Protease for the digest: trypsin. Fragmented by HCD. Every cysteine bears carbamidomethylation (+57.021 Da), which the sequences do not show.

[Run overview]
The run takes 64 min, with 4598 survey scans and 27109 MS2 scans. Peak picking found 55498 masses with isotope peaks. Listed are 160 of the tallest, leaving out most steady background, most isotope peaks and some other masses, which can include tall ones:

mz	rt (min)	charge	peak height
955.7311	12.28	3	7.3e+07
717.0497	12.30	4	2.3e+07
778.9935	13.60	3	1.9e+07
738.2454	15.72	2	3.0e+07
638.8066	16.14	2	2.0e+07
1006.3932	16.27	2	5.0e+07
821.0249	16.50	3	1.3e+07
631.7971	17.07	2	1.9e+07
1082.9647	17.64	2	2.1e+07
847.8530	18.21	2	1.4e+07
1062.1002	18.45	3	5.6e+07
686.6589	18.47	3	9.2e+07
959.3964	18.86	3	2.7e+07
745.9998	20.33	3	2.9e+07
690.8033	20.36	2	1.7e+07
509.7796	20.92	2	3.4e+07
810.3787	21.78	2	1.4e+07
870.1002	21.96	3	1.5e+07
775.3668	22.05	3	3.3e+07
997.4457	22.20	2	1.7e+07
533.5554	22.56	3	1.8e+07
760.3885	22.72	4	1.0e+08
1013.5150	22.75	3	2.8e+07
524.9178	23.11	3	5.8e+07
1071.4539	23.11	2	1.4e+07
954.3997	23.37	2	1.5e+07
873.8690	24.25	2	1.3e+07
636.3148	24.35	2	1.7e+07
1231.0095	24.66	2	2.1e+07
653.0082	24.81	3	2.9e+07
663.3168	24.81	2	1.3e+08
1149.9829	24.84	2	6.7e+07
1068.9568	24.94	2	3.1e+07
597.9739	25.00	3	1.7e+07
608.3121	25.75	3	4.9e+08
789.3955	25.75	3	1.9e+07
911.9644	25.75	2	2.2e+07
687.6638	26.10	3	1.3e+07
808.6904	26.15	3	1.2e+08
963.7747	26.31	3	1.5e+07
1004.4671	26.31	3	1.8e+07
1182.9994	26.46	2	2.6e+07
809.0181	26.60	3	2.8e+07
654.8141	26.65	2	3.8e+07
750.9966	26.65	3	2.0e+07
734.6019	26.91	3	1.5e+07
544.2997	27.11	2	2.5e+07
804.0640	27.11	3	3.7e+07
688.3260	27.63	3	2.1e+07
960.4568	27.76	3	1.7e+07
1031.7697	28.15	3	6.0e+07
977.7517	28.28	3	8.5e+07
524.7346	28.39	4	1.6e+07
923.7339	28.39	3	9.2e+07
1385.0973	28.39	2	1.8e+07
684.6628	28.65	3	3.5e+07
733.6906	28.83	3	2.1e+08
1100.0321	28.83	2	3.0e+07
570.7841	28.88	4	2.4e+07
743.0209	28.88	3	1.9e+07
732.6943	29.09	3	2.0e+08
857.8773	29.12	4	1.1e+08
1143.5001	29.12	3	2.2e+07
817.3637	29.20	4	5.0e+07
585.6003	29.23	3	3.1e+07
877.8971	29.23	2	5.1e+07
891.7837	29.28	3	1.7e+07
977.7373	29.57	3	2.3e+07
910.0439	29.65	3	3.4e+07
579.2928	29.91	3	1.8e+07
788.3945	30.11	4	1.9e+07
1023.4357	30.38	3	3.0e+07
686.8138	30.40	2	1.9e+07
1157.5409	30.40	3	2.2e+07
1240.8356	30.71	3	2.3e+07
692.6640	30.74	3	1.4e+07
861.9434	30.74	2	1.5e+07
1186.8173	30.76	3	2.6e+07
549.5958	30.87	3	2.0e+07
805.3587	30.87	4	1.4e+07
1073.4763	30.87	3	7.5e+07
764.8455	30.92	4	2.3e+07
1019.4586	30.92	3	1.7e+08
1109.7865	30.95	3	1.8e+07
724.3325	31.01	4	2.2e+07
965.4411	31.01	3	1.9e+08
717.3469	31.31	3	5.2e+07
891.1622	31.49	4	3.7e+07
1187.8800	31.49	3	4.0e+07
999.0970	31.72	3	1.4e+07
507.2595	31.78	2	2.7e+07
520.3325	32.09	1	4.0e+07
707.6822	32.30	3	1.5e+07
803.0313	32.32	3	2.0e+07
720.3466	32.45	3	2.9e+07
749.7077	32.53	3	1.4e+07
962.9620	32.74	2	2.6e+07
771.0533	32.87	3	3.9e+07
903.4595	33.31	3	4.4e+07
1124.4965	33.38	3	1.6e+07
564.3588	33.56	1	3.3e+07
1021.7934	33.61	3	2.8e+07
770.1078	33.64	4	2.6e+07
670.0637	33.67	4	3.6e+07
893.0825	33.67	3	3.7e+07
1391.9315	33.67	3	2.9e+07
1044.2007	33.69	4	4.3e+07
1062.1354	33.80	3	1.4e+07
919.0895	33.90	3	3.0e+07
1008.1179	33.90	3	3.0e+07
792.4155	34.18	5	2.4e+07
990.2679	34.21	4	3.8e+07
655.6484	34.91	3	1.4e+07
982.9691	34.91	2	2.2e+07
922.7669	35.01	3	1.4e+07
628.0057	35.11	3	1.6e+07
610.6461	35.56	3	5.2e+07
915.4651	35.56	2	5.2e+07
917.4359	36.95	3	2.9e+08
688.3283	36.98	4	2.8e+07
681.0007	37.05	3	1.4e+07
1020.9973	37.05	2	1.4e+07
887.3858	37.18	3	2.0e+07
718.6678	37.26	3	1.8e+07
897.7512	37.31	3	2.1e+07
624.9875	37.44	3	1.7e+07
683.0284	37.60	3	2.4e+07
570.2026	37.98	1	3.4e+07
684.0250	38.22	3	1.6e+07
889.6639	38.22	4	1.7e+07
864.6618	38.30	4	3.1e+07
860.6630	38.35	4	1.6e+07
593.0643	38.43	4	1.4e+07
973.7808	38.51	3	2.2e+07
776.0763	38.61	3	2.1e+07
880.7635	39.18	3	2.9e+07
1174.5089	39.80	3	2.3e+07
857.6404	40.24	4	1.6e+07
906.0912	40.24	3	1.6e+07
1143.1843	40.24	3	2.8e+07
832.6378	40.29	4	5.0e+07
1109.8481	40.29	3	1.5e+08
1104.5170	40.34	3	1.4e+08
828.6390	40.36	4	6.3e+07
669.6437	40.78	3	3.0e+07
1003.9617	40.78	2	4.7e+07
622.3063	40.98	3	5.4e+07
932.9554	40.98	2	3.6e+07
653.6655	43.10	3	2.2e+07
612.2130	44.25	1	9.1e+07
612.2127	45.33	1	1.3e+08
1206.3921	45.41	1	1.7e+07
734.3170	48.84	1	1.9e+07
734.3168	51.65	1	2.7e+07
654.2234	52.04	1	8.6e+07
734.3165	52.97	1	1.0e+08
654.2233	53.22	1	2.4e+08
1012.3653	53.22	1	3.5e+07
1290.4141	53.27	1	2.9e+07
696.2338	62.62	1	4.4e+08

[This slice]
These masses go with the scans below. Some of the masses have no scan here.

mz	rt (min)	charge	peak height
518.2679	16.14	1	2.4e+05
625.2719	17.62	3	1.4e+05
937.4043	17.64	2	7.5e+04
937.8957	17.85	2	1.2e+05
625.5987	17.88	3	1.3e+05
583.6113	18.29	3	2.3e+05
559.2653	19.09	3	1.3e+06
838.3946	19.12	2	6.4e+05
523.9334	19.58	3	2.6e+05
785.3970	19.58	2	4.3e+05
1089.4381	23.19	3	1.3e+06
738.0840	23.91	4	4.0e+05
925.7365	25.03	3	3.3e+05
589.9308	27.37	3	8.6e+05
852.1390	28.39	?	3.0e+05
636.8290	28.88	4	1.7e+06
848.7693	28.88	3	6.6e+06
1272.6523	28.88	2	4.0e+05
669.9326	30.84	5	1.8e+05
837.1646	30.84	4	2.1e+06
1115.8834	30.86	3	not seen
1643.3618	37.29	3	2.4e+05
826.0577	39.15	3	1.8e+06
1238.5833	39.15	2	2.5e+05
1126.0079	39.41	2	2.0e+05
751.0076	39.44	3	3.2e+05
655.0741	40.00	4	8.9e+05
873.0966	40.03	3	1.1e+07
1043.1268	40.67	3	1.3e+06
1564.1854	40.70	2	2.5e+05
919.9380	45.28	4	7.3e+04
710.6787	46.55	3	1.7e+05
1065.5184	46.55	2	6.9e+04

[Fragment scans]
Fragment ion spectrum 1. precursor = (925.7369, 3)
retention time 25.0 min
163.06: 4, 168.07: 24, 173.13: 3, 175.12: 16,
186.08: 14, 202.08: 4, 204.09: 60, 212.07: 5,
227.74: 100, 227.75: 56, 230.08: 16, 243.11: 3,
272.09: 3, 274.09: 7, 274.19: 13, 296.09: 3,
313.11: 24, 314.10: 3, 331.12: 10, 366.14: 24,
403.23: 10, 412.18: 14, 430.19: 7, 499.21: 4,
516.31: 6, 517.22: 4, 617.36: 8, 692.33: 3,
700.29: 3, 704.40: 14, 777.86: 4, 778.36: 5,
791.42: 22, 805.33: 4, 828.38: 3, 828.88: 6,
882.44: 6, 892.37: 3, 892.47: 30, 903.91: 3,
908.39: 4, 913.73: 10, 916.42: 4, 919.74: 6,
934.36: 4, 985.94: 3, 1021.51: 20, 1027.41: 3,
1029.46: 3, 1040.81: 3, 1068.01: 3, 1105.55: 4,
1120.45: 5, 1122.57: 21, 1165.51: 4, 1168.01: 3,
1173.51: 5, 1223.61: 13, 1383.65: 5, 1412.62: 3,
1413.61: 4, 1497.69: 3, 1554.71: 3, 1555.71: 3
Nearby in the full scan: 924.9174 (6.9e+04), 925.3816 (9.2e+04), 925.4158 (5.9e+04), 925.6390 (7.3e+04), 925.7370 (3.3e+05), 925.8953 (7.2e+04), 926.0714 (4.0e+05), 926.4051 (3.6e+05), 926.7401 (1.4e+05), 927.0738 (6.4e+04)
Matches: {"NDTVSSNSSNNTGNCTTETSSTLEVR": "very high, 99%"}
Fragment assignments: 175.12 -> y(1) | 202.08 -> a(2) | 212.07 -> b(2)-H2O | 230.08 -> b(2) | 274.19 -> y(2) | 313.11 -> b(3)-H2O | 314.10 -> b(3)-NH3 | 331.12 -> b(3) | 403.23 -> y(3) | 412.18 -> b(4)-H2O | 430.19 -> b(4) | 499.21 -> b(5)-H2O | 516.31 -> y(4) | 517.22 -> b(5) | 617.36 -> y(5) | 692.33 -> y(12)²⁺ | 700.29 -> b(7)-H2O | 704.40 -> y(6) | 777.86 -> y(14)²⁺ | 778.36 -> y(14)²⁺ M+1 | 791.42 -> y(7) | 805.33 -> b(8) | 828.38 -> y(15)²⁺ | 828.88 -> y(15)²⁺ M+1 | 892.37 -> b(9) | 892.47 -> y(8) | 919.74 -> parent-H2O³⁺ | 985.94 -> y(18)²⁺ | 1021.51 -> y(9) | 1029.46 -> y(19)²⁺ | 1105.55 -> y(10)-NH3 | 1120.45 -> b(11) | 1122.57 -> y(10) | 1173.51 -> y(22)²⁺ | 1223.61 -> y(11) | 1383.65 -> y(12) | 1497.69 -> y(13) | 1554.71 -> y(14) | 1555.71 -> y(14) M+1

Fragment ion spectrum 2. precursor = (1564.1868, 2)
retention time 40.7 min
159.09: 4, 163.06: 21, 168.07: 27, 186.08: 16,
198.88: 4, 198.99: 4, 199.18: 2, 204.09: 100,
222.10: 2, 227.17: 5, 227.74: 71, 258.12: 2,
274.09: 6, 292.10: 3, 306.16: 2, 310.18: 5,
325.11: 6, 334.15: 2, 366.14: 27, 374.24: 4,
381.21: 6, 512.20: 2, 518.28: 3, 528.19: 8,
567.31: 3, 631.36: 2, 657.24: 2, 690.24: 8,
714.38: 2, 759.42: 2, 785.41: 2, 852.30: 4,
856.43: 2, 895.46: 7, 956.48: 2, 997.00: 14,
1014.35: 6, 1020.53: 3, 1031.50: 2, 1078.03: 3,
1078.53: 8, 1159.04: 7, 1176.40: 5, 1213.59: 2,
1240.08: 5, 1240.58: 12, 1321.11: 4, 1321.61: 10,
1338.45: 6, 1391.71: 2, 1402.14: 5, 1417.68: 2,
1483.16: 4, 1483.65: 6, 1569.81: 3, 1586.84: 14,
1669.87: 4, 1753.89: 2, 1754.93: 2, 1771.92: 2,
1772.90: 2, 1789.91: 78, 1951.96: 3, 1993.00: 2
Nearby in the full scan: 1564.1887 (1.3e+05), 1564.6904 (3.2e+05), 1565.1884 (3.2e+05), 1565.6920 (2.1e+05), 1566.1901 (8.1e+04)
Matches: {"ILFWAQNFSVAYK plus an N-glycan near 1541 Da; its composition is open": "high, 90%"}
Fragment assignments: 159.09 -> imm(W) | 168.07 -> ox HexNAc-2H2O | 186.08 -> ox HexNAc-H2O | 199.18 -> a(2) | 204.09 -> ox HexNAc | 227.17 -> b(2) | 258.12 -> internal WA | 306.16 -> internal FW-CO | 310.18 -> y(2) | 334.15 -> internal FW | 366.14 -> ox HexHexNAc | 374.24 -> b(3) | 381.21 -> y(3) | 518.28 -> internal LFWA | 528.19 -> ox Hex2HexNAc | 567.31 -> y(5) | 631.36 -> b(5) | 714.38 -> y(6) | 759.42 -> b(6) | 856.43 -> b(7)-NH3 | 895.46 -> Y1²⁺ | 956.48 -> y(8) | 997.00 -> Y2²⁺ | 1020.53 -> b(8) | 1078.03 -> Y3²⁺ | 1078.53 -> Y3²⁺ M+1 | 1159.04 -> Y4²⁺ | 1213.59 -> y(10) | 1240.08 -> Y5²⁺ | 1240.58 -> Y5²⁺ M+1 | 1586.84 -> Y0 | 1789.91 -> Y1 | 1993.00 -> Y2

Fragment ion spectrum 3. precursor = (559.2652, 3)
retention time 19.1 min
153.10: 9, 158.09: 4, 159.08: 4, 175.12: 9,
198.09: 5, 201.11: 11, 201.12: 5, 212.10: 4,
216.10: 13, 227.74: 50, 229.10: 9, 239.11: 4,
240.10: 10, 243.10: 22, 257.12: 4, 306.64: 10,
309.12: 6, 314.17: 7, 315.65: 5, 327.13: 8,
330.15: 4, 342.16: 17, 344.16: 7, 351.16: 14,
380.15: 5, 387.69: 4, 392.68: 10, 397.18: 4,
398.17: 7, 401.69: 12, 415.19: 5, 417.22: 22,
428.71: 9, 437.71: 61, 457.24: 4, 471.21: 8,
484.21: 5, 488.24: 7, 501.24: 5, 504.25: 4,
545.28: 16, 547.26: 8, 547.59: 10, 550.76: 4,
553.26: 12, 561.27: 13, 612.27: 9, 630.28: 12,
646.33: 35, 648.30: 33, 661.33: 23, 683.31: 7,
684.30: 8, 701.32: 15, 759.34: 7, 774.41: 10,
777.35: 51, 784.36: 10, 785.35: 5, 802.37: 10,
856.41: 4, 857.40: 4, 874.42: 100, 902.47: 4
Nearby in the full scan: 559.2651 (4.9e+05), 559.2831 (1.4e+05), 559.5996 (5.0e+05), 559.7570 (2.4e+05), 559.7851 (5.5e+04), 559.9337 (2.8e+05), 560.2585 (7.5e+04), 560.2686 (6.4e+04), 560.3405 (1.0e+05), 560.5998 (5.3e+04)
Matches: {"QQSASQATPMTQGQGR": "very high, 99%"}
Fragment assignments: 158.09 -> y(1)-NH3 | 159.08 -> internal SA | 175.12 -> y(1) | 198.09 -> internal QS-H2O | 201.11 -> internal PM-CO | 216.10 -> internal QS | 229.10 -> internal PM | 239.11 -> b(2)-H2O | 240.10 -> b(2)-NH3 | 257.12 -> b(2) | 327.13 -> b(3)-NH3 | 330.15 -> internal TPM | 344.16 -> b(3) | 397.18 -> b(4)-H2O | 398.17 -> b(4)-NH3 | 415.19 -> b(4) | 417.22 -> y(4) | 428.71 -> y(8)-H2O²⁺ | 437.71 -> y(8)²⁺ | 484.21 -> b(5)-H2O | 488.24 -> y(9)²⁺ | 545.28 -> y(5) | 553.26 -> parent-H2O³⁺ | 612.27 -> b(6)-H2O | 630.28 -> b(6) | 646.33 -> y(6) | 683.31 -> b(7)-H2O | 684.30 -> b(7)-NH3 | 701.32 -> b(7) | 784.36 -> b(8)-H2O | 802.37 -> b(8) | 856.41 -> y(8)-H2O | 857.40 -> y(8)-NH3 | 874.42 -> y(8)

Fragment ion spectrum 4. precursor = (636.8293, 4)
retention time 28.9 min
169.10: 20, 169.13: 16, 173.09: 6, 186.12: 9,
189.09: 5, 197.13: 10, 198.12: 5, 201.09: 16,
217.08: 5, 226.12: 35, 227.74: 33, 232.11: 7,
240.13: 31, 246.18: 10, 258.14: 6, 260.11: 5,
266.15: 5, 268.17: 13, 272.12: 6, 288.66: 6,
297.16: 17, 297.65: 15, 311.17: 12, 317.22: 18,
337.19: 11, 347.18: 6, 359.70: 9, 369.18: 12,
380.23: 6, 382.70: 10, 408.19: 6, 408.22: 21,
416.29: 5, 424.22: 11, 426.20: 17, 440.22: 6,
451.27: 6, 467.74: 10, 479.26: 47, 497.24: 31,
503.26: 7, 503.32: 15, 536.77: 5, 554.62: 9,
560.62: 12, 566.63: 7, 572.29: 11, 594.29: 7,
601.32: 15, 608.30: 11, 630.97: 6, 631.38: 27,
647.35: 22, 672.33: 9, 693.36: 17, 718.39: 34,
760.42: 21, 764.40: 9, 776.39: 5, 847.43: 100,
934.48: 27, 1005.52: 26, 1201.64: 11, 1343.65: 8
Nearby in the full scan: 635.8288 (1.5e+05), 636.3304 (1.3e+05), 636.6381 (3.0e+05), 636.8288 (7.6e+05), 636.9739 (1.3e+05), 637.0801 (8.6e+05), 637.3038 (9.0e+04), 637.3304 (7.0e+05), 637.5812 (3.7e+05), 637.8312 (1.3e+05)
Matches: {"APAPAAPAAEPQAEAPVASSEQSVAVK": "very high, 98%"}
Fragment assignments: 169.10 -> b(2) | 169.13 -> internal PV-CO | 173.09 -> internal AE-CO | 189.09 -> internal SE-CO | 197.13 -> internal PV | 198.12 -> internal PQ-CO | 201.09 -> internal AE | 217.08 -> internal SE | 226.12 -> internal PQ | 240.13 -> b(3) | 246.18 -> y(2) | 258.14 -> internal VAS | 266.15 -> internal PAP | 268.17 -> internal APV | 272.12 -> internal AAE | 297.16 -> internal PQA | 311.17 -> internal APAA | 317.22 -> y(3) | 337.19 -> b(4) | 369.18 -> internal PAAE | 380.23 -> a(5) | 408.22 -> b(5) | 416.29 -> y(4) | 426.20 -> internal AEPQ | 451.27 -> a(6) | 467.74 -> y(9)²⁺ | 479.26 -> b(6) | 497.24 -> internal PQAEA | 503.26 -> y(10)²⁺ | 503.32 -> y(5) | 594.29 -> internal PAAEPQ | 601.32 -> y(12)²⁺ | 631.38 -> y(6) | 647.35 -> b(8) | 718.39 -> b(9) | 760.42 -> y(7) | 847.43 -> b(10) | 934.48 -> y(9) | 1005.52 -> y(10) | 1201.64 -> y(12) | 1343.65 -> b(15)

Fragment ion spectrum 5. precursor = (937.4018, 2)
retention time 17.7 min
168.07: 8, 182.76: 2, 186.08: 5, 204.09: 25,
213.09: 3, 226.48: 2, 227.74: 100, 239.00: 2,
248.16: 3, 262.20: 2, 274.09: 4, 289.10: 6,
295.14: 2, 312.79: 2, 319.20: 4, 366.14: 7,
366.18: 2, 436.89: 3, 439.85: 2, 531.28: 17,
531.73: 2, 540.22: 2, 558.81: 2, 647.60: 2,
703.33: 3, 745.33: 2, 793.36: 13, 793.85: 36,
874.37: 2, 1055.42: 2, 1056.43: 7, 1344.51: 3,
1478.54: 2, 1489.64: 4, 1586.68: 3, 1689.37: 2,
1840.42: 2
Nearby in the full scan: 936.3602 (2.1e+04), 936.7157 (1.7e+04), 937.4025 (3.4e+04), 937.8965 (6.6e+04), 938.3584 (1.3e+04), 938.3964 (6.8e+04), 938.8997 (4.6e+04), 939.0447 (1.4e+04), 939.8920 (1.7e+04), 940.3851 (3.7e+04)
Matches: {"AGCPPGNSTAGSNGDPDATK": "high, 90%"}
Fragment assignments: 248.16 -> y(2) | 289.10 -> b(3) | 319.20 -> y(3) | 531.28 -> y(5) | 540.22 -> b(6) | 703.33 -> y(7) | 793.36 -> y(17)²⁺

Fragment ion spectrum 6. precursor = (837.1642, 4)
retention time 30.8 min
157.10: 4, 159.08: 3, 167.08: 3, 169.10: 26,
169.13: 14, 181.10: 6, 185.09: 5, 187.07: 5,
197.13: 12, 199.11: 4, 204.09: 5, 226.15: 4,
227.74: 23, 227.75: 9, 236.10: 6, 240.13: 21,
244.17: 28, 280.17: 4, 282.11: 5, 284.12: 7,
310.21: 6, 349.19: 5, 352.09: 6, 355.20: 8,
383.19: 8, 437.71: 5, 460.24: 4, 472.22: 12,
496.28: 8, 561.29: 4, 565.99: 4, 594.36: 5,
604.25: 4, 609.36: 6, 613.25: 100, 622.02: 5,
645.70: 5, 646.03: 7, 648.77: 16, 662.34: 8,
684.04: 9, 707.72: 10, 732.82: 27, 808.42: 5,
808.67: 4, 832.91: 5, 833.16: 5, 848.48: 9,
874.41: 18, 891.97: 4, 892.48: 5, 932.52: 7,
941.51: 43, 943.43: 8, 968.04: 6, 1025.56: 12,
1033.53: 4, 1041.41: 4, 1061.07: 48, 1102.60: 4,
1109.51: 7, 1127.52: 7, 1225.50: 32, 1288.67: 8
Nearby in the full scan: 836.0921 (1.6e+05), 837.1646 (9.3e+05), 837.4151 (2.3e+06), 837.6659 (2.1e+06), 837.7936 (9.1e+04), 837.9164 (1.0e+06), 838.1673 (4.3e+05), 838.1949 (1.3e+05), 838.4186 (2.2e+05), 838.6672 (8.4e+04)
Matches: {"ADPVLLNNHSNLKPAPTVPAAPSS[Phospho]PDTTSEPK": "very high, 99%"}
Fragment assignments: 157.10 -> internal PS-CO | 159.08 -> a(2) | 167.08 -> internal PS-H2O | 169.10 -> internal PA | 169.13 -> internal PV-CO | 181.10 -> internal PT-H2O | 185.09 -> internal PS | 187.07 -> b(2) | 197.13 -> internal PV | 199.11 -> internal PT | 226.15 -> y(2)-H2O | 240.13 -> internal PAA | 244.17 -> y(2) | 284.12 -> b(3) | 310.21 -> internal PVL | 352.09 -> internal PSS[Phospho] | 355.20 -> y(3)-H2O | 383.19 -> b(4) | 437.71 -> y(8)²⁺ | 460.24 -> y(4) | 472.22 -> y(9)-H3PO4²⁺ | 496.28 -> b(5) | 561.29 -> y(5) | 604.25 -> y(11)-H2O²⁺ | 609.36 -> b(6) | 613.25 -> y(11)²⁺ | 648.77 -> y(12)²⁺ | 662.34 -> y(6) | 684.04 -> b(20)³⁺ | 707.72 -> b(21)³⁺ | 732.82 -> y(14)²⁺ | 832.91 -> parent-NH3⁴⁺ | 833.16 -> parent-NH3⁴⁺ M+1 | 874.41 -> y(8) | 891.97 -> b(17)²⁺ | 892.48 -> b(17)²⁺ M+1 | 941.51 -> b(18)²⁺ | 943.43 -> y(9)-H3PO4 | 1025.56 -> b(20)²⁺ | 1041.41 -> y(9) | 1061.07 -> b(21)²⁺ | 1127.52 -> y(11)-H3PO4 | 1225.50 -> y(11) | 1288.67 -> b(12)

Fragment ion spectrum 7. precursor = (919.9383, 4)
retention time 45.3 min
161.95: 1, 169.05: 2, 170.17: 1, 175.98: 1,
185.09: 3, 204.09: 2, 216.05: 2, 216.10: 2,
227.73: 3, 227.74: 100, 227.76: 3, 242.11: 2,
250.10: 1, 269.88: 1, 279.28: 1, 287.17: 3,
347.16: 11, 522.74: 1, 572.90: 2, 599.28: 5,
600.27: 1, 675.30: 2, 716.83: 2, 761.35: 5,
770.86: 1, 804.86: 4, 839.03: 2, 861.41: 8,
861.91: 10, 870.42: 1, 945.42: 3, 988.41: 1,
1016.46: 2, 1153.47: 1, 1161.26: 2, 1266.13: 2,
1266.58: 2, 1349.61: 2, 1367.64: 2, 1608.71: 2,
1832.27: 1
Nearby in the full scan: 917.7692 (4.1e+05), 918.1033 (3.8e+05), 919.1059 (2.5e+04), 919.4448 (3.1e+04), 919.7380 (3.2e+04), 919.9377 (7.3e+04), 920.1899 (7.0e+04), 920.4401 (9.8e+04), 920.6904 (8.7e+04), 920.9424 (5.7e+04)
Matches: {"TEAGATSVLTQMADQSTEPALSQIVMAPSSQAQPSGS": "low, 60%"}
Fragment assignments: 250.10 -> y(3) | 347.16 -> y(4) | 600.27 -> b(7)-H2O | 761.35 -> y(8) | 945.42 -> y(10) | 1016.46 -> y(11)

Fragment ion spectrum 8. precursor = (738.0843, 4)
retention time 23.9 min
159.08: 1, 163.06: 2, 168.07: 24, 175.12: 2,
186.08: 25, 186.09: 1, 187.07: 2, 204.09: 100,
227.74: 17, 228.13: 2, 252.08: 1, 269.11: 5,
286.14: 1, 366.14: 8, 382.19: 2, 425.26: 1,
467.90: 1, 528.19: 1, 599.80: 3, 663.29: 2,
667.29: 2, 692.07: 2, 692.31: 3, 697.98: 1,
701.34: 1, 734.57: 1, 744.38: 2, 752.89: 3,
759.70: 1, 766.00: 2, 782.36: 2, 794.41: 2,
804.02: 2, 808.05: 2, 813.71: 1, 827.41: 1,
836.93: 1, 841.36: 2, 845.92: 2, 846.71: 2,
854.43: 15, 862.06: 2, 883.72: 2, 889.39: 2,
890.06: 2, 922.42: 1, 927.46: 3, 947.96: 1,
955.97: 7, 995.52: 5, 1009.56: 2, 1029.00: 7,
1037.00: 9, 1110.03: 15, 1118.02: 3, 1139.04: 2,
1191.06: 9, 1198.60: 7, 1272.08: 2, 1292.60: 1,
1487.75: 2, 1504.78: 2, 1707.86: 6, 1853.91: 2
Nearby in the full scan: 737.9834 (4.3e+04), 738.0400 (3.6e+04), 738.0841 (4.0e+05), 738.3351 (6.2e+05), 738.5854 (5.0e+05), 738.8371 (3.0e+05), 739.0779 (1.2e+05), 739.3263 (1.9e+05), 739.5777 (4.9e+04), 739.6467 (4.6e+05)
Matches: {"MHLN[Glycan:HexNAc4Hex3Fuc1]GSNVQVLHR": "high, 90%"}
Fragment assignments: 168.07 -> ox HexNAc-2H2O | 175.12 -> y(1) | 186.08 -> ox HexNAc-H2O | 204.09 -> ox HexNAc | 228.13 -> internal LN | 269.11 -> b(2) | 366.14 -> ox HexHexNAc | 382.19 -> b(3) | 425.26 -> y(3) | 528.19 -> ox Hex2HexNAc | 752.89 -> Y0²⁺ | 854.43 -> Y1²⁺ | 927.46 -> Y1+Fuc²⁺ | 955.97 -> Y2²⁺ | 1009.56 -> y(9) | 1029.00 -> Y2+Fuc²⁺ | 1037.00 -> Y3²⁺ | 1118.02 -> Y4²⁺ | 1504.78 -> Y0 | 1707.86 -> Y1 | 1853.91 -> Y1+Fuc

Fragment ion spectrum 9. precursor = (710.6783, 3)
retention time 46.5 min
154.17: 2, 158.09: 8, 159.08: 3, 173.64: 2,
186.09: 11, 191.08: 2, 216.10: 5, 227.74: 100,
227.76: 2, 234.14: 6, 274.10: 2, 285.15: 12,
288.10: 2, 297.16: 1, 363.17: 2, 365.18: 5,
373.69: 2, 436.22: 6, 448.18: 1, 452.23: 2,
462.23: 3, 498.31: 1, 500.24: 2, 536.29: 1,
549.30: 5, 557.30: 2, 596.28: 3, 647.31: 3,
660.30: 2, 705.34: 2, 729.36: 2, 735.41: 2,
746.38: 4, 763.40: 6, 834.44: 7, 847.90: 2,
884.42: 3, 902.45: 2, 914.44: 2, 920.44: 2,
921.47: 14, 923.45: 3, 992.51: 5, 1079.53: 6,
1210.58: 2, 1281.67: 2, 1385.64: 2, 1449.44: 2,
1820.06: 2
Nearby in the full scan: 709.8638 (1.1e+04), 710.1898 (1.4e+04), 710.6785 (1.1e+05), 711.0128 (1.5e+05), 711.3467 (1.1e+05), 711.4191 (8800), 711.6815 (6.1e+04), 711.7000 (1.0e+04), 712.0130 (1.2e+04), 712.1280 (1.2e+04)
Matches: {"NAVSQFVSSMSASADVLAMSK": "very high, 99%"}
Fragment assignments: 158.09 -> a(2) | 159.08 -> internal SA | 186.09 -> b(2) | 216.10 -> internal SQ | 234.14 -> y(2) | 274.10 -> internal SAD | 285.15 -> b(3) | 363.17 -> internal SQF | 365.18 -> y(3) | 373.69 -> y(7)-NH3²⁺ | 436.22 -> y(4) | 452.23 -> y(9)-H2O²⁺ | 462.23 -> internal VSQF | 500.24 -> b(5) | 549.30 -> y(5) | 647.31 -> b(6) | 729.36 -> b(7)-NH3 | 746.38 -> b(7) | 763.40 -> y(7) | 834.44 -> y(8) | 914.44 -> y(18)-H2O²⁺ | 920.44 -> b(9) | 921.47 -> y(9) | 992.51 -> y(10) | 1079.53 -> y(11) | 1210.58 -> y(12)

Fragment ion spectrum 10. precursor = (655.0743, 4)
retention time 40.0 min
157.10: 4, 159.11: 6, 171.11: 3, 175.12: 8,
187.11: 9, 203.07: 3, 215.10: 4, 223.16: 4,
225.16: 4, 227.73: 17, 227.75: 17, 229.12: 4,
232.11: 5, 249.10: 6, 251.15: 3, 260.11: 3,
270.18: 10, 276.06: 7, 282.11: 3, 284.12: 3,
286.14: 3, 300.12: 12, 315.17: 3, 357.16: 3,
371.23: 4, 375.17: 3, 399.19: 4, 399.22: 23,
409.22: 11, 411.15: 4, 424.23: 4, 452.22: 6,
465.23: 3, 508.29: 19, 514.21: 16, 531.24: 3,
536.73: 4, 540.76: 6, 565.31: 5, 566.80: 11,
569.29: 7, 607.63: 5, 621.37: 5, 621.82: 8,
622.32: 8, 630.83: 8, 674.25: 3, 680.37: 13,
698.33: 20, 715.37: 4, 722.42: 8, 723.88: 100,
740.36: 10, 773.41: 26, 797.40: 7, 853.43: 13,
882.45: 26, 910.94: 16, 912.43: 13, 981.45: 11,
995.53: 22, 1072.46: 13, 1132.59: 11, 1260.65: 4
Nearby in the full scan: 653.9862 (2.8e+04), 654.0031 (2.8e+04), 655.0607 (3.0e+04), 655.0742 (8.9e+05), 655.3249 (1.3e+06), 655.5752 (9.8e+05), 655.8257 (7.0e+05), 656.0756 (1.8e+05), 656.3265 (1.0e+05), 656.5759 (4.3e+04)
Matches: {"LGVEPSDVDCVSVQHICTIVSFR": "very high, 99%"}
Fragment assignments: 157.10 -> internal GV | 159.11 -> internal VS-CO | 171.11 -> b(2) | 175.12 -> y(1) | 187.11 -> internal VS | 203.07 -> internal SD | 215.10 -> internal DV | 223.16 -> internal HI-CO | 229.12 -> internal VE | 232.11 -> internal CV-CO | 251.15 -> internal HI | 260.11 -> internal CV | 270.18 -> b(3) | 276.06 -> internal DC | 282.11 -> internal PSD-H2O | 286.14 -> internal GVE | 300.12 -> internal PSD | 315.17 -> internal SVQ | 357.16 -> internal ICT-H2O | 371.23 -> a(4) | 375.17 -> internal ICT | 399.19 -> internal PSDV | 399.22 -> b(4) | 409.22 -> y(3) | 452.22 -> internal SVQH | 508.29 -> y(4) | 514.21 -> internal PSDVD | 566.80 -> y(9)²⁺ | 569.29 -> y(14)³⁺ | 607.63 -> y(15)³⁺ | 621.37 -> y(5) | 621.82 -> y(10)-H2O²⁺ | 622.32 -> y(10)-NH3²⁺ | 630.83 -> y(10)²⁺ | 674.25 -> internal PSDVDC | 680.37 -> y(11)²⁺ | 698.33 -> b(7) | 715.37 -> y(12)-NH3²⁺ | 722.42 -> y(6) | 723.88 -> y(12)²⁺ | 740.36 -> y(19)³⁺ | 773.41 -> y(13)²⁺ | 797.40 -> b(8) | 853.43 -> y(14)²⁺ | 882.45 -> y(7) | 910.94 -> y(15)²⁺ | 912.43 -> b(9) | 995.53 -> y(8) | 1072.46 -> b(10) | 1132.59 -> y(9) | 1260.65 -> y(10)

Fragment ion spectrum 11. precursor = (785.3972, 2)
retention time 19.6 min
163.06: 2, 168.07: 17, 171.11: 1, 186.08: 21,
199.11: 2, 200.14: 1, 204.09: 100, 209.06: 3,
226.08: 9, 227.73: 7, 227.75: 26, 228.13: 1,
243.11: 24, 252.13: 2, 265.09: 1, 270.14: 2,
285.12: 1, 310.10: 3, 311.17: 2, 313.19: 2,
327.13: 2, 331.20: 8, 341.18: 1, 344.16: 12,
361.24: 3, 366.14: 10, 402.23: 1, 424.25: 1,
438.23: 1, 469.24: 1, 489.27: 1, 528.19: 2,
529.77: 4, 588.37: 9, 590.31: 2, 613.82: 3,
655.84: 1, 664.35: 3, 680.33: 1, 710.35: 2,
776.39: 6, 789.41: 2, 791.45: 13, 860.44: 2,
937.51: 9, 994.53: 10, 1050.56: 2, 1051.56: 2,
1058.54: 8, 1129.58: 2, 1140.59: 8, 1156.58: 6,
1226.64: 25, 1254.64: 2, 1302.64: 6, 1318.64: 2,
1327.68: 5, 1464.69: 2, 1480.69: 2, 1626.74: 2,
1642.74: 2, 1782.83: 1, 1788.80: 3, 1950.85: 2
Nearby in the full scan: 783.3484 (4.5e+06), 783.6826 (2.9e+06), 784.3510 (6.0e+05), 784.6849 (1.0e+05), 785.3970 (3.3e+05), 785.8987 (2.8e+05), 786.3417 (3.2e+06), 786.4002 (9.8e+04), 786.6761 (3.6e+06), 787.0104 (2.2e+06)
Matches: {"NQTPAPTAAQTSAPSK": "very high, 99%"}
Fragment assignments: 226.08 -> b(2)-NH3 | 243.11 -> b(2) | 252.13 -> internal TPA-H2O | 270.14 -> internal TPA | 313.19 -> y(3)-H2O | 327.13 -> b(3)-NH3 | 331.20 -> y(3) | 341.18 -> internal APTA | 344.16 -> b(3) | 402.23 -> y(4) | 438.23 -> internal PAPTA | 469.24 -> internal PTAAQ | 489.27 -> y(5) | 529.77 -> y(11)²⁺ | 590.31 -> y(6) | 613.82 -> y(13)²⁺ | 664.35 -> y(14)²⁺ | 710.35 -> b(7) | 776.39 -> parent-H2O²⁺ | 789.41 -> y(8) | 860.44 -> y(9) | 1058.54 -> y(11) | 1129.58 -> y(12) | 1226.64 -> y(13) | 1318.64 -> b(14)-H2O | 1327.68 -> y(14)

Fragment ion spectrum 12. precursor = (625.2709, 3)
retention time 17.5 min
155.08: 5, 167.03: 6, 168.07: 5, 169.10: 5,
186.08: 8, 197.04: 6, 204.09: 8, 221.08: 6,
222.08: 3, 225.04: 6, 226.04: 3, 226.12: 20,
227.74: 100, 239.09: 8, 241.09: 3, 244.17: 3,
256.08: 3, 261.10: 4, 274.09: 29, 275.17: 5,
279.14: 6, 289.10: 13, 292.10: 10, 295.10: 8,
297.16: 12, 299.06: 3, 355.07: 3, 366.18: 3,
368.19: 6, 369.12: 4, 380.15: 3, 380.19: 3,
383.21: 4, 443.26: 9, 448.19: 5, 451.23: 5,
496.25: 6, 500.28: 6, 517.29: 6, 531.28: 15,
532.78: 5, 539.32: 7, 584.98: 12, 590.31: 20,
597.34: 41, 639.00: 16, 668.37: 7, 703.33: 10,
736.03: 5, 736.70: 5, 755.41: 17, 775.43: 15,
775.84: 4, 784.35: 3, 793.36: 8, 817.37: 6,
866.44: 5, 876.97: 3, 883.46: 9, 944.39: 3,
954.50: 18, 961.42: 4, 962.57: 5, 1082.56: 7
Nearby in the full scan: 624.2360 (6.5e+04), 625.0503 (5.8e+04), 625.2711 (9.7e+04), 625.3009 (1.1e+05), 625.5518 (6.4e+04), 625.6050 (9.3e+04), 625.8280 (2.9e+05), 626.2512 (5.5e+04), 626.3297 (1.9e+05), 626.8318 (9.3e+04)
The same neutral mass as scan 5, in a different charge state and at about the same time. Shared peaks include scan 5's b(3), y(5), y(7) and y(17)²⁺.
Matches: {"AGCPPGNSTAGSNGDPDATK": "high, 90%"}
Fragment assignments: 261.10 -> a(3) | 289.10 -> b(3) | 531.28 -> y(5) | 703.33 -> y(7) | 784.35 -> y(17)-H2O²⁺ | 793.36 -> y(17)²⁺ | 817.37 -> y(8) | 944.39 -> y(10)-NH3 | 961.42 -> y(10)
Probable second peptide in the scan: APQAQSAPGPAGAK [z=2] - 169.10 -> b(2) | 275.17 -> y(3) | 297.16 -> b(3) | 368.19 -> b(4) | 443.26 -> y(5) | 496.25 -> b(5) | 500.28 -> y(6) | 597.34 -> y(7) | 668.37 -> y(8) | 755.41 -> y(9) | 883.46 -> y(10) | 954.50 -> y(11) | 1082.56 -> y(12)

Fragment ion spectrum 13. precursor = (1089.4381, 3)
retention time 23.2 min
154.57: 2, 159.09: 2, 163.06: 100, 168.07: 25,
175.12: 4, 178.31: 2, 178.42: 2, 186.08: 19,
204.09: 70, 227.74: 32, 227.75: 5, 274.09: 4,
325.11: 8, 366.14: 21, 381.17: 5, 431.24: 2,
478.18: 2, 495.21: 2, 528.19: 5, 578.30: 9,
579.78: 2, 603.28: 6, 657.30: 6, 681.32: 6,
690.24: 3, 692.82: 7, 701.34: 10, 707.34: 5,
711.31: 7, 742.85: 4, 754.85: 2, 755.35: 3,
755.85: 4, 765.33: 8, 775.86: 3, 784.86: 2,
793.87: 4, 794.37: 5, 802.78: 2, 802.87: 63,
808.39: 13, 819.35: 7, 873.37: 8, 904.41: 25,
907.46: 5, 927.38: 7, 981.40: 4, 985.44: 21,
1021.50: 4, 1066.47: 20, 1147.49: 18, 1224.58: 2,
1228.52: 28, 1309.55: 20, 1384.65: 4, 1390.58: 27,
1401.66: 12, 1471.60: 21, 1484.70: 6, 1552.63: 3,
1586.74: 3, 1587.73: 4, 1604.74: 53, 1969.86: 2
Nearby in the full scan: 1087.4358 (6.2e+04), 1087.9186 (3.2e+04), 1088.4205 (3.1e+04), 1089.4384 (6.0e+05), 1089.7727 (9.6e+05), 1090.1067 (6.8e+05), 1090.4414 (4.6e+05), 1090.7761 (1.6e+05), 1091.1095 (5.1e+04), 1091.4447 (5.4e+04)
Matches: {"WGHNVTEFQQR with an N-glycan of about 1865 Da, composition not settled": "high, 90%"}
Fragment assignments: 159.09 -> imm(W) | 168.07 -> ox HexNAc-2H2O | 175.12 -> y(1) | 186.08 -> ox HexNAc-H2O | 204.09 -> ox HexNAc | 366.14 -> ox HexHexNAc | 381.17 -> b(3) | 431.24 -> y(3) | 478.18 -> b(4)-NH3 | 495.21 -> b(4) | 528.19 -> ox Hex2HexNAc | 578.30 -> y(4) | 579.78 -> y(9)²⁺ | 603.28 -> Y2³⁺ | 657.30 -> Y3³⁺ | 701.34 -> Y0²⁺ | 707.34 -> y(5) | 711.31 -> Y4³⁺ | 765.33 -> Y5³⁺ | 802.87 -> Y1²⁺ | 808.39 -> y(6) | 904.41 -> Y2²⁺ | 907.46 -> y(7) | 985.44 -> Y3²⁺ | 1021.50 -> y(8) | 1066.47 -> Y4²⁺ | 1147.49 -> Y5²⁺ | 1401.66 -> Y0 | 1604.74 -> Y1

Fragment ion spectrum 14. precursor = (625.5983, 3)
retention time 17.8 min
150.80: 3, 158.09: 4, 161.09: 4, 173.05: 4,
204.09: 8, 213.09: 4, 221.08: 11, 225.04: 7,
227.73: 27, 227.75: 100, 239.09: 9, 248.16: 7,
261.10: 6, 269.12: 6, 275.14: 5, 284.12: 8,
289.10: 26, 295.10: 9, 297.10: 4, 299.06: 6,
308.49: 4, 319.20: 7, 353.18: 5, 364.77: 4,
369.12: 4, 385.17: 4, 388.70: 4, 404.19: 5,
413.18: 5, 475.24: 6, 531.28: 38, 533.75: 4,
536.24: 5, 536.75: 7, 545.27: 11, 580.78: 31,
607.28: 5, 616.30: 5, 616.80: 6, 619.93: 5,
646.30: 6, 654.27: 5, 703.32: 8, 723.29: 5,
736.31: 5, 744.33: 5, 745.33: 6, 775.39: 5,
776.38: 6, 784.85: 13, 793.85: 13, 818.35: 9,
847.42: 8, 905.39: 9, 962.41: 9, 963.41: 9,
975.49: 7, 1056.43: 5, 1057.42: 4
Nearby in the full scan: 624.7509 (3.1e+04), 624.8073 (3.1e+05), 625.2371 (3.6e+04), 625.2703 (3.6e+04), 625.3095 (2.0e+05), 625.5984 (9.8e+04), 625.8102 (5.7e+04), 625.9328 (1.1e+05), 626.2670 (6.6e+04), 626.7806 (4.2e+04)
Compared with scan 12, the neutral mass is about 0.98 Da heavier. The peaks in common include that scan's b(3), y(5) and y(7). Moved by the same mass, divided by the ion's charge: scan 12's y(8) to 818.35, y(10) to 962.41, y(17)²⁺ to 793.85.
Matches: {"AGCPPGNSTAGSN[Deamidated]GDPDATK": "very high, 99%"}
Fragment assignments: 248.16 -> y(2) | 261.10 -> a(3) | 269.12 -> internal PGN | 284.12 -> internal PDA | 289.10 -> b(3) | 319.20 -> y(3) | 385.17 -> internal PDAT | 531.28 -> y(5) | 619.93 -> parent-NH3³⁺ | 646.30 -> y(6) | 654.27 -> b(7) | 703.32 -> y(7) | 723.29 -> b(8)-H2O | 736.31 -> y(16)-H2O²⁺ | 745.33 -> y(16)²⁺ | 784.85 -> y(17)-H2O²⁺ | 793.85 -> y(17)²⁺ | 818.35 -> y(8) | 905.39 -> y(9) | 962.41 -> y(10) | 963.41 -> y(10) M+1

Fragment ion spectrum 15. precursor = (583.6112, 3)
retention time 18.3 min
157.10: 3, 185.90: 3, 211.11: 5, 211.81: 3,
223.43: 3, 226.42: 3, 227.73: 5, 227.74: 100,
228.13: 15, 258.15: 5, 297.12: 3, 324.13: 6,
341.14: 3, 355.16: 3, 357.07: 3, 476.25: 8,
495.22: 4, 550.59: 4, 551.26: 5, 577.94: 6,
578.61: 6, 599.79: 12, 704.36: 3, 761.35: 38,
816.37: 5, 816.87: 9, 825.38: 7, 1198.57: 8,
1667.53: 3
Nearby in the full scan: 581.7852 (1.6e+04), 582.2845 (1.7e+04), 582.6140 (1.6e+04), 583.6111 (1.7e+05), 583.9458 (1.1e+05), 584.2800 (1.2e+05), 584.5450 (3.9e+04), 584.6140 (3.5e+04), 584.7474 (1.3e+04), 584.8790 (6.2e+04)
Matches: {"VQGEHPGPQDEVSNQK": "high, 90%"}
Fragment assignments: 211.11 -> b(2)-NH3 | 228.13 -> b(2) | 258.15 -> y(2)-NH3 | 324.13 -> internal GEH | 341.14 -> internal PQD | 476.25 -> y(4) | 495.22 -> internal PGPQD | 550.59 -> y(15)³⁺ | 551.26 -> b(5) | 577.94 -> parent-NH3³⁺ | 599.79 -> y(11)²⁺ | 704.36 -> y(6) | 761.35 -> y(14)²⁺ | 816.37 -> y(15)-H2O²⁺ | 816.87 -> y(15)-NH3²⁺ | 825.38 -> y(15)²⁺ | 1198.57 -> y(11)

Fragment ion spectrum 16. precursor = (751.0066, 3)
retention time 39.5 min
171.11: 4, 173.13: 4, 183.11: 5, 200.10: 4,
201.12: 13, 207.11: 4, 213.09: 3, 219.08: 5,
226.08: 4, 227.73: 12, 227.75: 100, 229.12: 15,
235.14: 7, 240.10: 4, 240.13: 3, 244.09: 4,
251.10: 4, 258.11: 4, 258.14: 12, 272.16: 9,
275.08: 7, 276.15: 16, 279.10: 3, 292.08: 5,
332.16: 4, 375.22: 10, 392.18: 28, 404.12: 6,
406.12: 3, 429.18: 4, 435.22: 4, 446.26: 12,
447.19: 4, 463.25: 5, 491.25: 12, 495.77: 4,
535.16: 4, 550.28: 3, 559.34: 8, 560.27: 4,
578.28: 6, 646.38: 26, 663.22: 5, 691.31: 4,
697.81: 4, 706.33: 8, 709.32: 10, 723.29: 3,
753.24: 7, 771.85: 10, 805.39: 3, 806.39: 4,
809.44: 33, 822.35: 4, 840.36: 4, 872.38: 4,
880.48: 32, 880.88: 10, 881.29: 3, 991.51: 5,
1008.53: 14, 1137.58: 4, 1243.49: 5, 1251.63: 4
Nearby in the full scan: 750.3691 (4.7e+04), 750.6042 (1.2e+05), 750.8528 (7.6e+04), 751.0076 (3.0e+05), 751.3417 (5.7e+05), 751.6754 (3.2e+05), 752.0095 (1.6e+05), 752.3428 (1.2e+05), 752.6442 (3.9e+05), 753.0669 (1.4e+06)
Matches: {"LDYVSMMCNEQAYSLAVEK": "very high, 99%"}
Fragment assignments: 171.11 -> internal AV | 200.10 -> internal QA | 201.12 -> a(2) | 219.08 -> internal SM | 226.08 -> internal NE-H2O | 229.12 -> b(2) | 240.10 -> internal EQ-H2O | 244.09 -> internal NE | 251.10 -> internal YS | 258.11 -> internal EQ | 258.14 -> y(2)-H2O | 272.16 -> internal SLA | 275.08 -> internal CN | 276.15 -> y(2) | 279.10 -> internal DY | 292.08 -> internal MC | 375.22 -> y(3) | 392.18 -> b(3) | 404.12 -> internal CNE | 406.12 -> internal MCN | 435.22 -> internal AYSL | 446.26 -> y(4) | 463.25 -> a(4) | 491.25 -> b(4) | 495.77 -> y(9)-H2O²⁺ | 535.16 -> internal MCNE | 559.34 -> y(5) | 560.27 -> b(5)-H2O | 578.28 -> b(5) | 646.38 -> y(6) | 691.31 -> b(6)-H2O | 697.81 -> y(12)-NH3²⁺ | 706.33 -> y(12)²⁺ | 709.32 -> b(6) | 771.85 -> y(13)²⁺ | 809.44 -> y(7) | 822.35 -> b(7)-H2O | 840.36 -> b(7) | 872.38 -> y(15)-NH3²⁺ | 880.48 -> y(8) | 880.88 -> y(15)²⁺ | 991.51 -> y(9)-NH3 | 1008.53 -> y(9) | 1137.58 -> y(10) | 1243.49 -> b(10) | 1251.63 -> y(11)

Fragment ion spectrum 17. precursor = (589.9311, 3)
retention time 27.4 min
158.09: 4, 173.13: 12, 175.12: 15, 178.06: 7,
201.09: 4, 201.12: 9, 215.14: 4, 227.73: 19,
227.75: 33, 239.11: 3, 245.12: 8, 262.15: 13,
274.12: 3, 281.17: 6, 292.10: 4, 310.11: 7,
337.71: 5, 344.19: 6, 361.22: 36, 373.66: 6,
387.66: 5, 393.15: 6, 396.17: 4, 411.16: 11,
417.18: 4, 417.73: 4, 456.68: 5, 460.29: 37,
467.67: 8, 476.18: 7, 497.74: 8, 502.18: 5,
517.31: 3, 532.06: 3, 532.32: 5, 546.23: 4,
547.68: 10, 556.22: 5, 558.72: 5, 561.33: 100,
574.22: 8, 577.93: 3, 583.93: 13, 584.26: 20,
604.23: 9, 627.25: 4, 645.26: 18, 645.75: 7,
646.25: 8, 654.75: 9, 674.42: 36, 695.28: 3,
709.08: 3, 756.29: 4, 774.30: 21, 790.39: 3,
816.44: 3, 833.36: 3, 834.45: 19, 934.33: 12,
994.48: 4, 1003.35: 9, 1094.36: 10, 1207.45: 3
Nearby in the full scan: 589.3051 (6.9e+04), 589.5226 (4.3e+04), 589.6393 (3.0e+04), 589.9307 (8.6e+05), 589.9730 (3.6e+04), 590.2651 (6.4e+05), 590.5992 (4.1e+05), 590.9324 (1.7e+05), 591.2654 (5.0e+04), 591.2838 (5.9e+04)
Matches: {"GDHTYAECCLTVVSR": "very high, 99%"}
Fragment assignments: 158.09 -> y(1)-NH3 | 173.13 -> internal TV-CO | 175.12 -> y(1) | 201.09 -> internal AE | 201.12 -> internal TV | 215.14 -> internal LT | 239.11 -> internal HT | 245.12 -> y(2)-NH3 | 262.15 -> y(2) | 274.12 -> internal CL | 281.17 -> y(5)²⁺ | 292.10 -> b(3)-H2O | 310.11 -> b(3) | 337.71 -> y(6)²⁺ | 344.19 -> y(3)-NH3 | 361.22 -> y(3) | 387.66 -> b(7)²⁺ | 393.15 -> b(4)-H2O | 411.16 -> b(4) | 417.73 -> y(7)²⁺ | 460.29 -> y(4) | 467.67 -> b(8)²⁺ | 497.74 -> y(8)²⁺ | 546.23 -> a(5) | 547.68 -> b(9)²⁺ | 556.22 -> b(5)-H2O | 561.33 -> y(5) | 574.22 -> b(5) | 583.93 -> parent-H2O³⁺ | 584.26 -> parent-NH3³⁺ | 604.23 -> b(10)²⁺ | 627.25 -> b(6)-H2O | 645.26 -> b(6) | 645.75 -> b(11)-H2O²⁺ | 646.25 -> b(11)-H2O²⁺ M+1 | 654.75 -> b(11)²⁺ | 674.42 -> y(6) | 695.28 -> b(12)-H2O²⁺ | 756.29 -> b(7)-H2O | 774.30 -> b(7) | 816.44 -> y(7)-H2O | 834.45 -> y(7) | 934.33 -> b(8) | 994.48 -> y(8) | 1094.36 -> b(9) | 1207.45 -> b(10)

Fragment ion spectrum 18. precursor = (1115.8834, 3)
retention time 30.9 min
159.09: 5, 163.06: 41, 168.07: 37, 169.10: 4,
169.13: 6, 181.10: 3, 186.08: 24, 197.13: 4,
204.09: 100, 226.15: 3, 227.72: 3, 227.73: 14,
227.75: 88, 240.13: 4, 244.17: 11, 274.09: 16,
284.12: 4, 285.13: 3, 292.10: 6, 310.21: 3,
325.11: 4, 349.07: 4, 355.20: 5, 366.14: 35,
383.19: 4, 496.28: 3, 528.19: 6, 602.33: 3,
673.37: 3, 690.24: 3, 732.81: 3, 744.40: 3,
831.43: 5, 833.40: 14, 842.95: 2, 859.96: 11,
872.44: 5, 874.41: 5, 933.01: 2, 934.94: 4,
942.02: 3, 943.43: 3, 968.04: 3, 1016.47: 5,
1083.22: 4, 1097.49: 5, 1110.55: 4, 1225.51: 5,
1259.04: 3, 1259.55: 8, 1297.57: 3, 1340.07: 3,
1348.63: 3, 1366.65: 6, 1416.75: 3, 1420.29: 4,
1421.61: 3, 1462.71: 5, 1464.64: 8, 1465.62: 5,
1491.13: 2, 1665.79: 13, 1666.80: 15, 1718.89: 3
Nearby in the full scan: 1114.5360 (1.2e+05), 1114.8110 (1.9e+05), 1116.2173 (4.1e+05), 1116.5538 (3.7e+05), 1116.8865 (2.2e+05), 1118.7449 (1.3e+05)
Same neutral mass as scan 6, at another charge and at about the same time. Recurring here: that scan's b(3), b(4), b(5), y(2), y(8), y(11) and y(14)²⁺.
Matches: {"ADPVLLNNHSNLKPAPTVPAAPSS[Phospho]PDTTSEPK": "moderate, 70%", "ADPVLLNNHSNLKPAPTVPAAPS[Phospho]SPDTTSEPK": "very low, 15%"}
The doubt is over which residue is modified.
Fragment assignments under the best match: 226.15 -> y(2)-H2O | 244.17 -> y(2) | 284.12 -> b(3) | 355.20 -> y(3)-H2O | 383.19 -> b(4) | 496.28 -> b(5) | 732.81 -> y(14)²⁺ | 874.41 -> y(8) | 933.01 -> b(18)-NH3²⁺ | 943.43 -> y(9)-H3PO4 | 1083.22 -> parent-H3PO4³⁺ | 1225.51 -> y(11) | 1366.65 -> y(14)-H3PO4 | 1416.75 -> b(13) | 1464.64 -> y(14)

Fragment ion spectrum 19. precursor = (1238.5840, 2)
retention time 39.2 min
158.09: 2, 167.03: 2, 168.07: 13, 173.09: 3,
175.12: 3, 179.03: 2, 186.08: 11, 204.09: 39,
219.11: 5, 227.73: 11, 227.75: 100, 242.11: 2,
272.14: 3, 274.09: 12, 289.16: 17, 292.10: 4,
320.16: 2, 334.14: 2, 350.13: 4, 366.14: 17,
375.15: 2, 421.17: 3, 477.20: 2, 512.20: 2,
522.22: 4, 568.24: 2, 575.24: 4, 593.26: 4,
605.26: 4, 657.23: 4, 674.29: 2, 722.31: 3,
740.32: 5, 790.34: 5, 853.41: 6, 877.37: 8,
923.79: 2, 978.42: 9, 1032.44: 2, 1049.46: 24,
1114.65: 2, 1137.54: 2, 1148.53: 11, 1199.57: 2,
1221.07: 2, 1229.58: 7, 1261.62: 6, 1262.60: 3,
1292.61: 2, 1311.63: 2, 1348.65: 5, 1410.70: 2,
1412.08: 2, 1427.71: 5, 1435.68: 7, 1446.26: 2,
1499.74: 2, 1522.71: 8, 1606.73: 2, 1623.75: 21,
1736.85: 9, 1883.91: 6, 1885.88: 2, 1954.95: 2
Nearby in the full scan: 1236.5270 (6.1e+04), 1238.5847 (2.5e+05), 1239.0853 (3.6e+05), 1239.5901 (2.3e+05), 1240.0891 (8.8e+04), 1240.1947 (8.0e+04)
Matches: {"ATSDFAFITSSSLVATSGQSNDNR": "very high, 99%"}
Fragment assignments: 158.09 -> y(1)-NH3 | 173.09 -> b(2) | 175.12 -> y(1) | 219.11 -> internal FA | 242.11 -> b(3)-H2O | 272.14 -> y(2)-NH3 | 289.16 -> y(2) | 334.14 -> internal DFA | 350.13 -> internal SDF | 375.15 -> b(4) | 421.17 -> internal SDFA | 522.22 -> b(5) | 575.24 -> b(6)-H2O | 593.26 -> b(6) | 605.26 -> y(5) | 722.31 -> b(7)-H2O | 740.32 -> b(7) | 790.34 -> y(7) | 853.41 -> b(8) | 877.37 -> y(8) | 978.42 -> y(9) | 1032.44 -> y(10)-NH3 | 1049.46 -> y(10) | 1148.53 -> y(11) | 1229.58 -> parent-H2O²⁺ | 1261.62 -> y(12) | 1348.65 -> y(13) | 1427.71 -> b(14) | 1435.68 -> y(14) | 1522.71 -> y(15) | 1606.73 -> y(16)-NH3 | 1623.75 -> y(16) | 1736.85 -> y(17) | 1883.91 -> y(18) | 1954.95 -> y(19)

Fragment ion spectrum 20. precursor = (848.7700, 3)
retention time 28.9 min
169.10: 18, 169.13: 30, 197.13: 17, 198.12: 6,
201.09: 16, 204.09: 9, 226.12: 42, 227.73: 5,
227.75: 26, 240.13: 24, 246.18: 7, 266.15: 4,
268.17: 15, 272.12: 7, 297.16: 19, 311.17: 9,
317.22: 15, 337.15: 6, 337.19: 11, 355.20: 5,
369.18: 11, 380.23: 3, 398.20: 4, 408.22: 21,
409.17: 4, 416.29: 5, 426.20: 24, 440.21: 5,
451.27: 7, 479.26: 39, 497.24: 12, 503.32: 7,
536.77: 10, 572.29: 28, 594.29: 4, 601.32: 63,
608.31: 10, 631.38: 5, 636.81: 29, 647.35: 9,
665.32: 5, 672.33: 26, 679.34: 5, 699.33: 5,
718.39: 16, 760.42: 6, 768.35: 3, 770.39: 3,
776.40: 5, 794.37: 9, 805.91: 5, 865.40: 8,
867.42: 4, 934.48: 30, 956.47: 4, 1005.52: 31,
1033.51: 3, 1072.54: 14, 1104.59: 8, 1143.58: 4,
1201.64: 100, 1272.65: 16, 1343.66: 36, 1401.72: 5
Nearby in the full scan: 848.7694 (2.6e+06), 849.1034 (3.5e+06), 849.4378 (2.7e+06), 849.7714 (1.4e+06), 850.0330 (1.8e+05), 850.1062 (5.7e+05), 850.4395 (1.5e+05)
Same neutral mass as scan 4, at another charge and at about the same time. Shared peaks include that scan's y(4), y(5), y(6), y(7), y(9), y(10), y(12) and y(12)²⁺.
Matches: {"APAPAAPAAEPQAEAPVASSEQSVAVK": "high, 95%"}
Fragment assignments: 169.10 -> b(2) | 169.13 -> internal PV-CO | 197.13 -> internal PV | 198.12 -> internal PQ-CO | 201.09 -> internal AE | 226.12 -> internal PQ | 240.13 -> b(3) | 246.18 -> y(2) | 266.15 -> internal PAP | 268.17 -> internal APV | 272.12 -> internal AAE | 297.16 -> internal PQA | 311.17 -> internal APAA | 317.22 -> y(3) | 337.19 -> b(4) | 355.20 -> internal PVAS | 369.18 -> internal PAAE | 380.23 -> a(5) | 408.22 -> b(5) | 416.29 -> y(4) | 426.20 -> internal AEPQ | 451.27 -> a(6) | 479.26 -> b(6) | 497.24 -> internal PQAEA | 503.32 -> y(5) | 594.29 -> internal PAAEPQ | 601.32 -> y(12)²⁺ | 631.38 -> y(6) | 647.35 -> b(8) | 718.39 -> b(9) | 760.42 -> y(7) | 934.48 -> y(9) | 1005.52 -> y(10) | 1072.54 -> b(12) | 1104.59 -> y(11) | 1143.58 -> b(13) | 1201.64 -> y(12) | 1272.65 -> parent²⁺ | 1343.66 -> b(15) | 1401.72 -> y(14)

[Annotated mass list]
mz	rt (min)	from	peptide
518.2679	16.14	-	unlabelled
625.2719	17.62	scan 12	AGCPPGNSTAGSNGDPDATK
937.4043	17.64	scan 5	AGCPPGNSTAGSNGDPDATK
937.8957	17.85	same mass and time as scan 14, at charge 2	AGCPPGNSTAGSN[Deamidated]GDPDATK
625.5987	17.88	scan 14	AGCPPGNSTAGSN[Deamidated]GDPDATK
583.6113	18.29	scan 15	VQGEHPGPQDEVSNQK
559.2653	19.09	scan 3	QQSASQATPMTQGQGR
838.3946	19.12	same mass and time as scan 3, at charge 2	QQSASQATPMTQGQGR
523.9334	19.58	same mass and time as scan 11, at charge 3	NQTPAPTAAQTSAPSK
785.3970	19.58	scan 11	NQTPAPTAAQTSAPSK
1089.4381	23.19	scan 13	WGHNVTEFQQR, glycosylated (about 1865 Da of glycan, composition uncertain)
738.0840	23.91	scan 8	MHLN[Glycan:HexNAc4Hex3Fuc1]GSNVQVLHR
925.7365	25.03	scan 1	NDTVSSNSSNNTGNCTTETSSTLEVR
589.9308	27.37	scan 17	GDHTYAECCLTVVSR
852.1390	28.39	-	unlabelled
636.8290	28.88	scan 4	APAPAAPAAEPQAEAPVASSEQSVAVK
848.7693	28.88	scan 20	APAPAAPAAEPQAEAPVASSEQSVAVK
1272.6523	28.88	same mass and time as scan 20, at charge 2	APAPAAPAAEPQAEAPVASSEQSVAVK
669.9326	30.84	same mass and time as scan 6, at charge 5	ADPVLLNNHSNLKPAPTVPAAPSS[Phospho]PDTTSEPK
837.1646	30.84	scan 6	ADPVLLNNHSNLKPAPTVPAAPSS[Phospho]PDTTSEPK
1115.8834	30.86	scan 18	ADPVLLNNHSNLKPAPTVPAAPSS[Phospho]PDTTSEPK (site uncertain)
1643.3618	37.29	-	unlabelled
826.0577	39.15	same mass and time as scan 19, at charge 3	ATSDFAFITSSSLVATSGQSNDNR
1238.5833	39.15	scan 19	ATSDFAFITSSSLVATSGQSNDNR
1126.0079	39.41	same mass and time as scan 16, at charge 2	LDYVSMMCNEQAYSLAVEK
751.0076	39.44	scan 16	LDYVSMMCNEQAYSLAVEK
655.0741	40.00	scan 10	LGVEPSDVDCVSVQHICTIVSFR
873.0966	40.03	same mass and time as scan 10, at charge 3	LGVEPSDVDCVSVQHICTIVSFR
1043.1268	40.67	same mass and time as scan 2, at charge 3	ILFWAQNFSVAYK plus an N-glycan near 1541 Da; its composition is open
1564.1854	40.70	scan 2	ILFWAQNFSVAYK plus an N-glycan near 1541 Da; its composition is open
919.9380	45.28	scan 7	TEAGATSVLTQMADQSTEPALSQIVMAPSSQAQPSGS (uncertain)
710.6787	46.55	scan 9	NAVSQFVSSMSASADVLAMSK
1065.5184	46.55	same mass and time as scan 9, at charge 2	NAVSQFVSSMSASADVLAMSK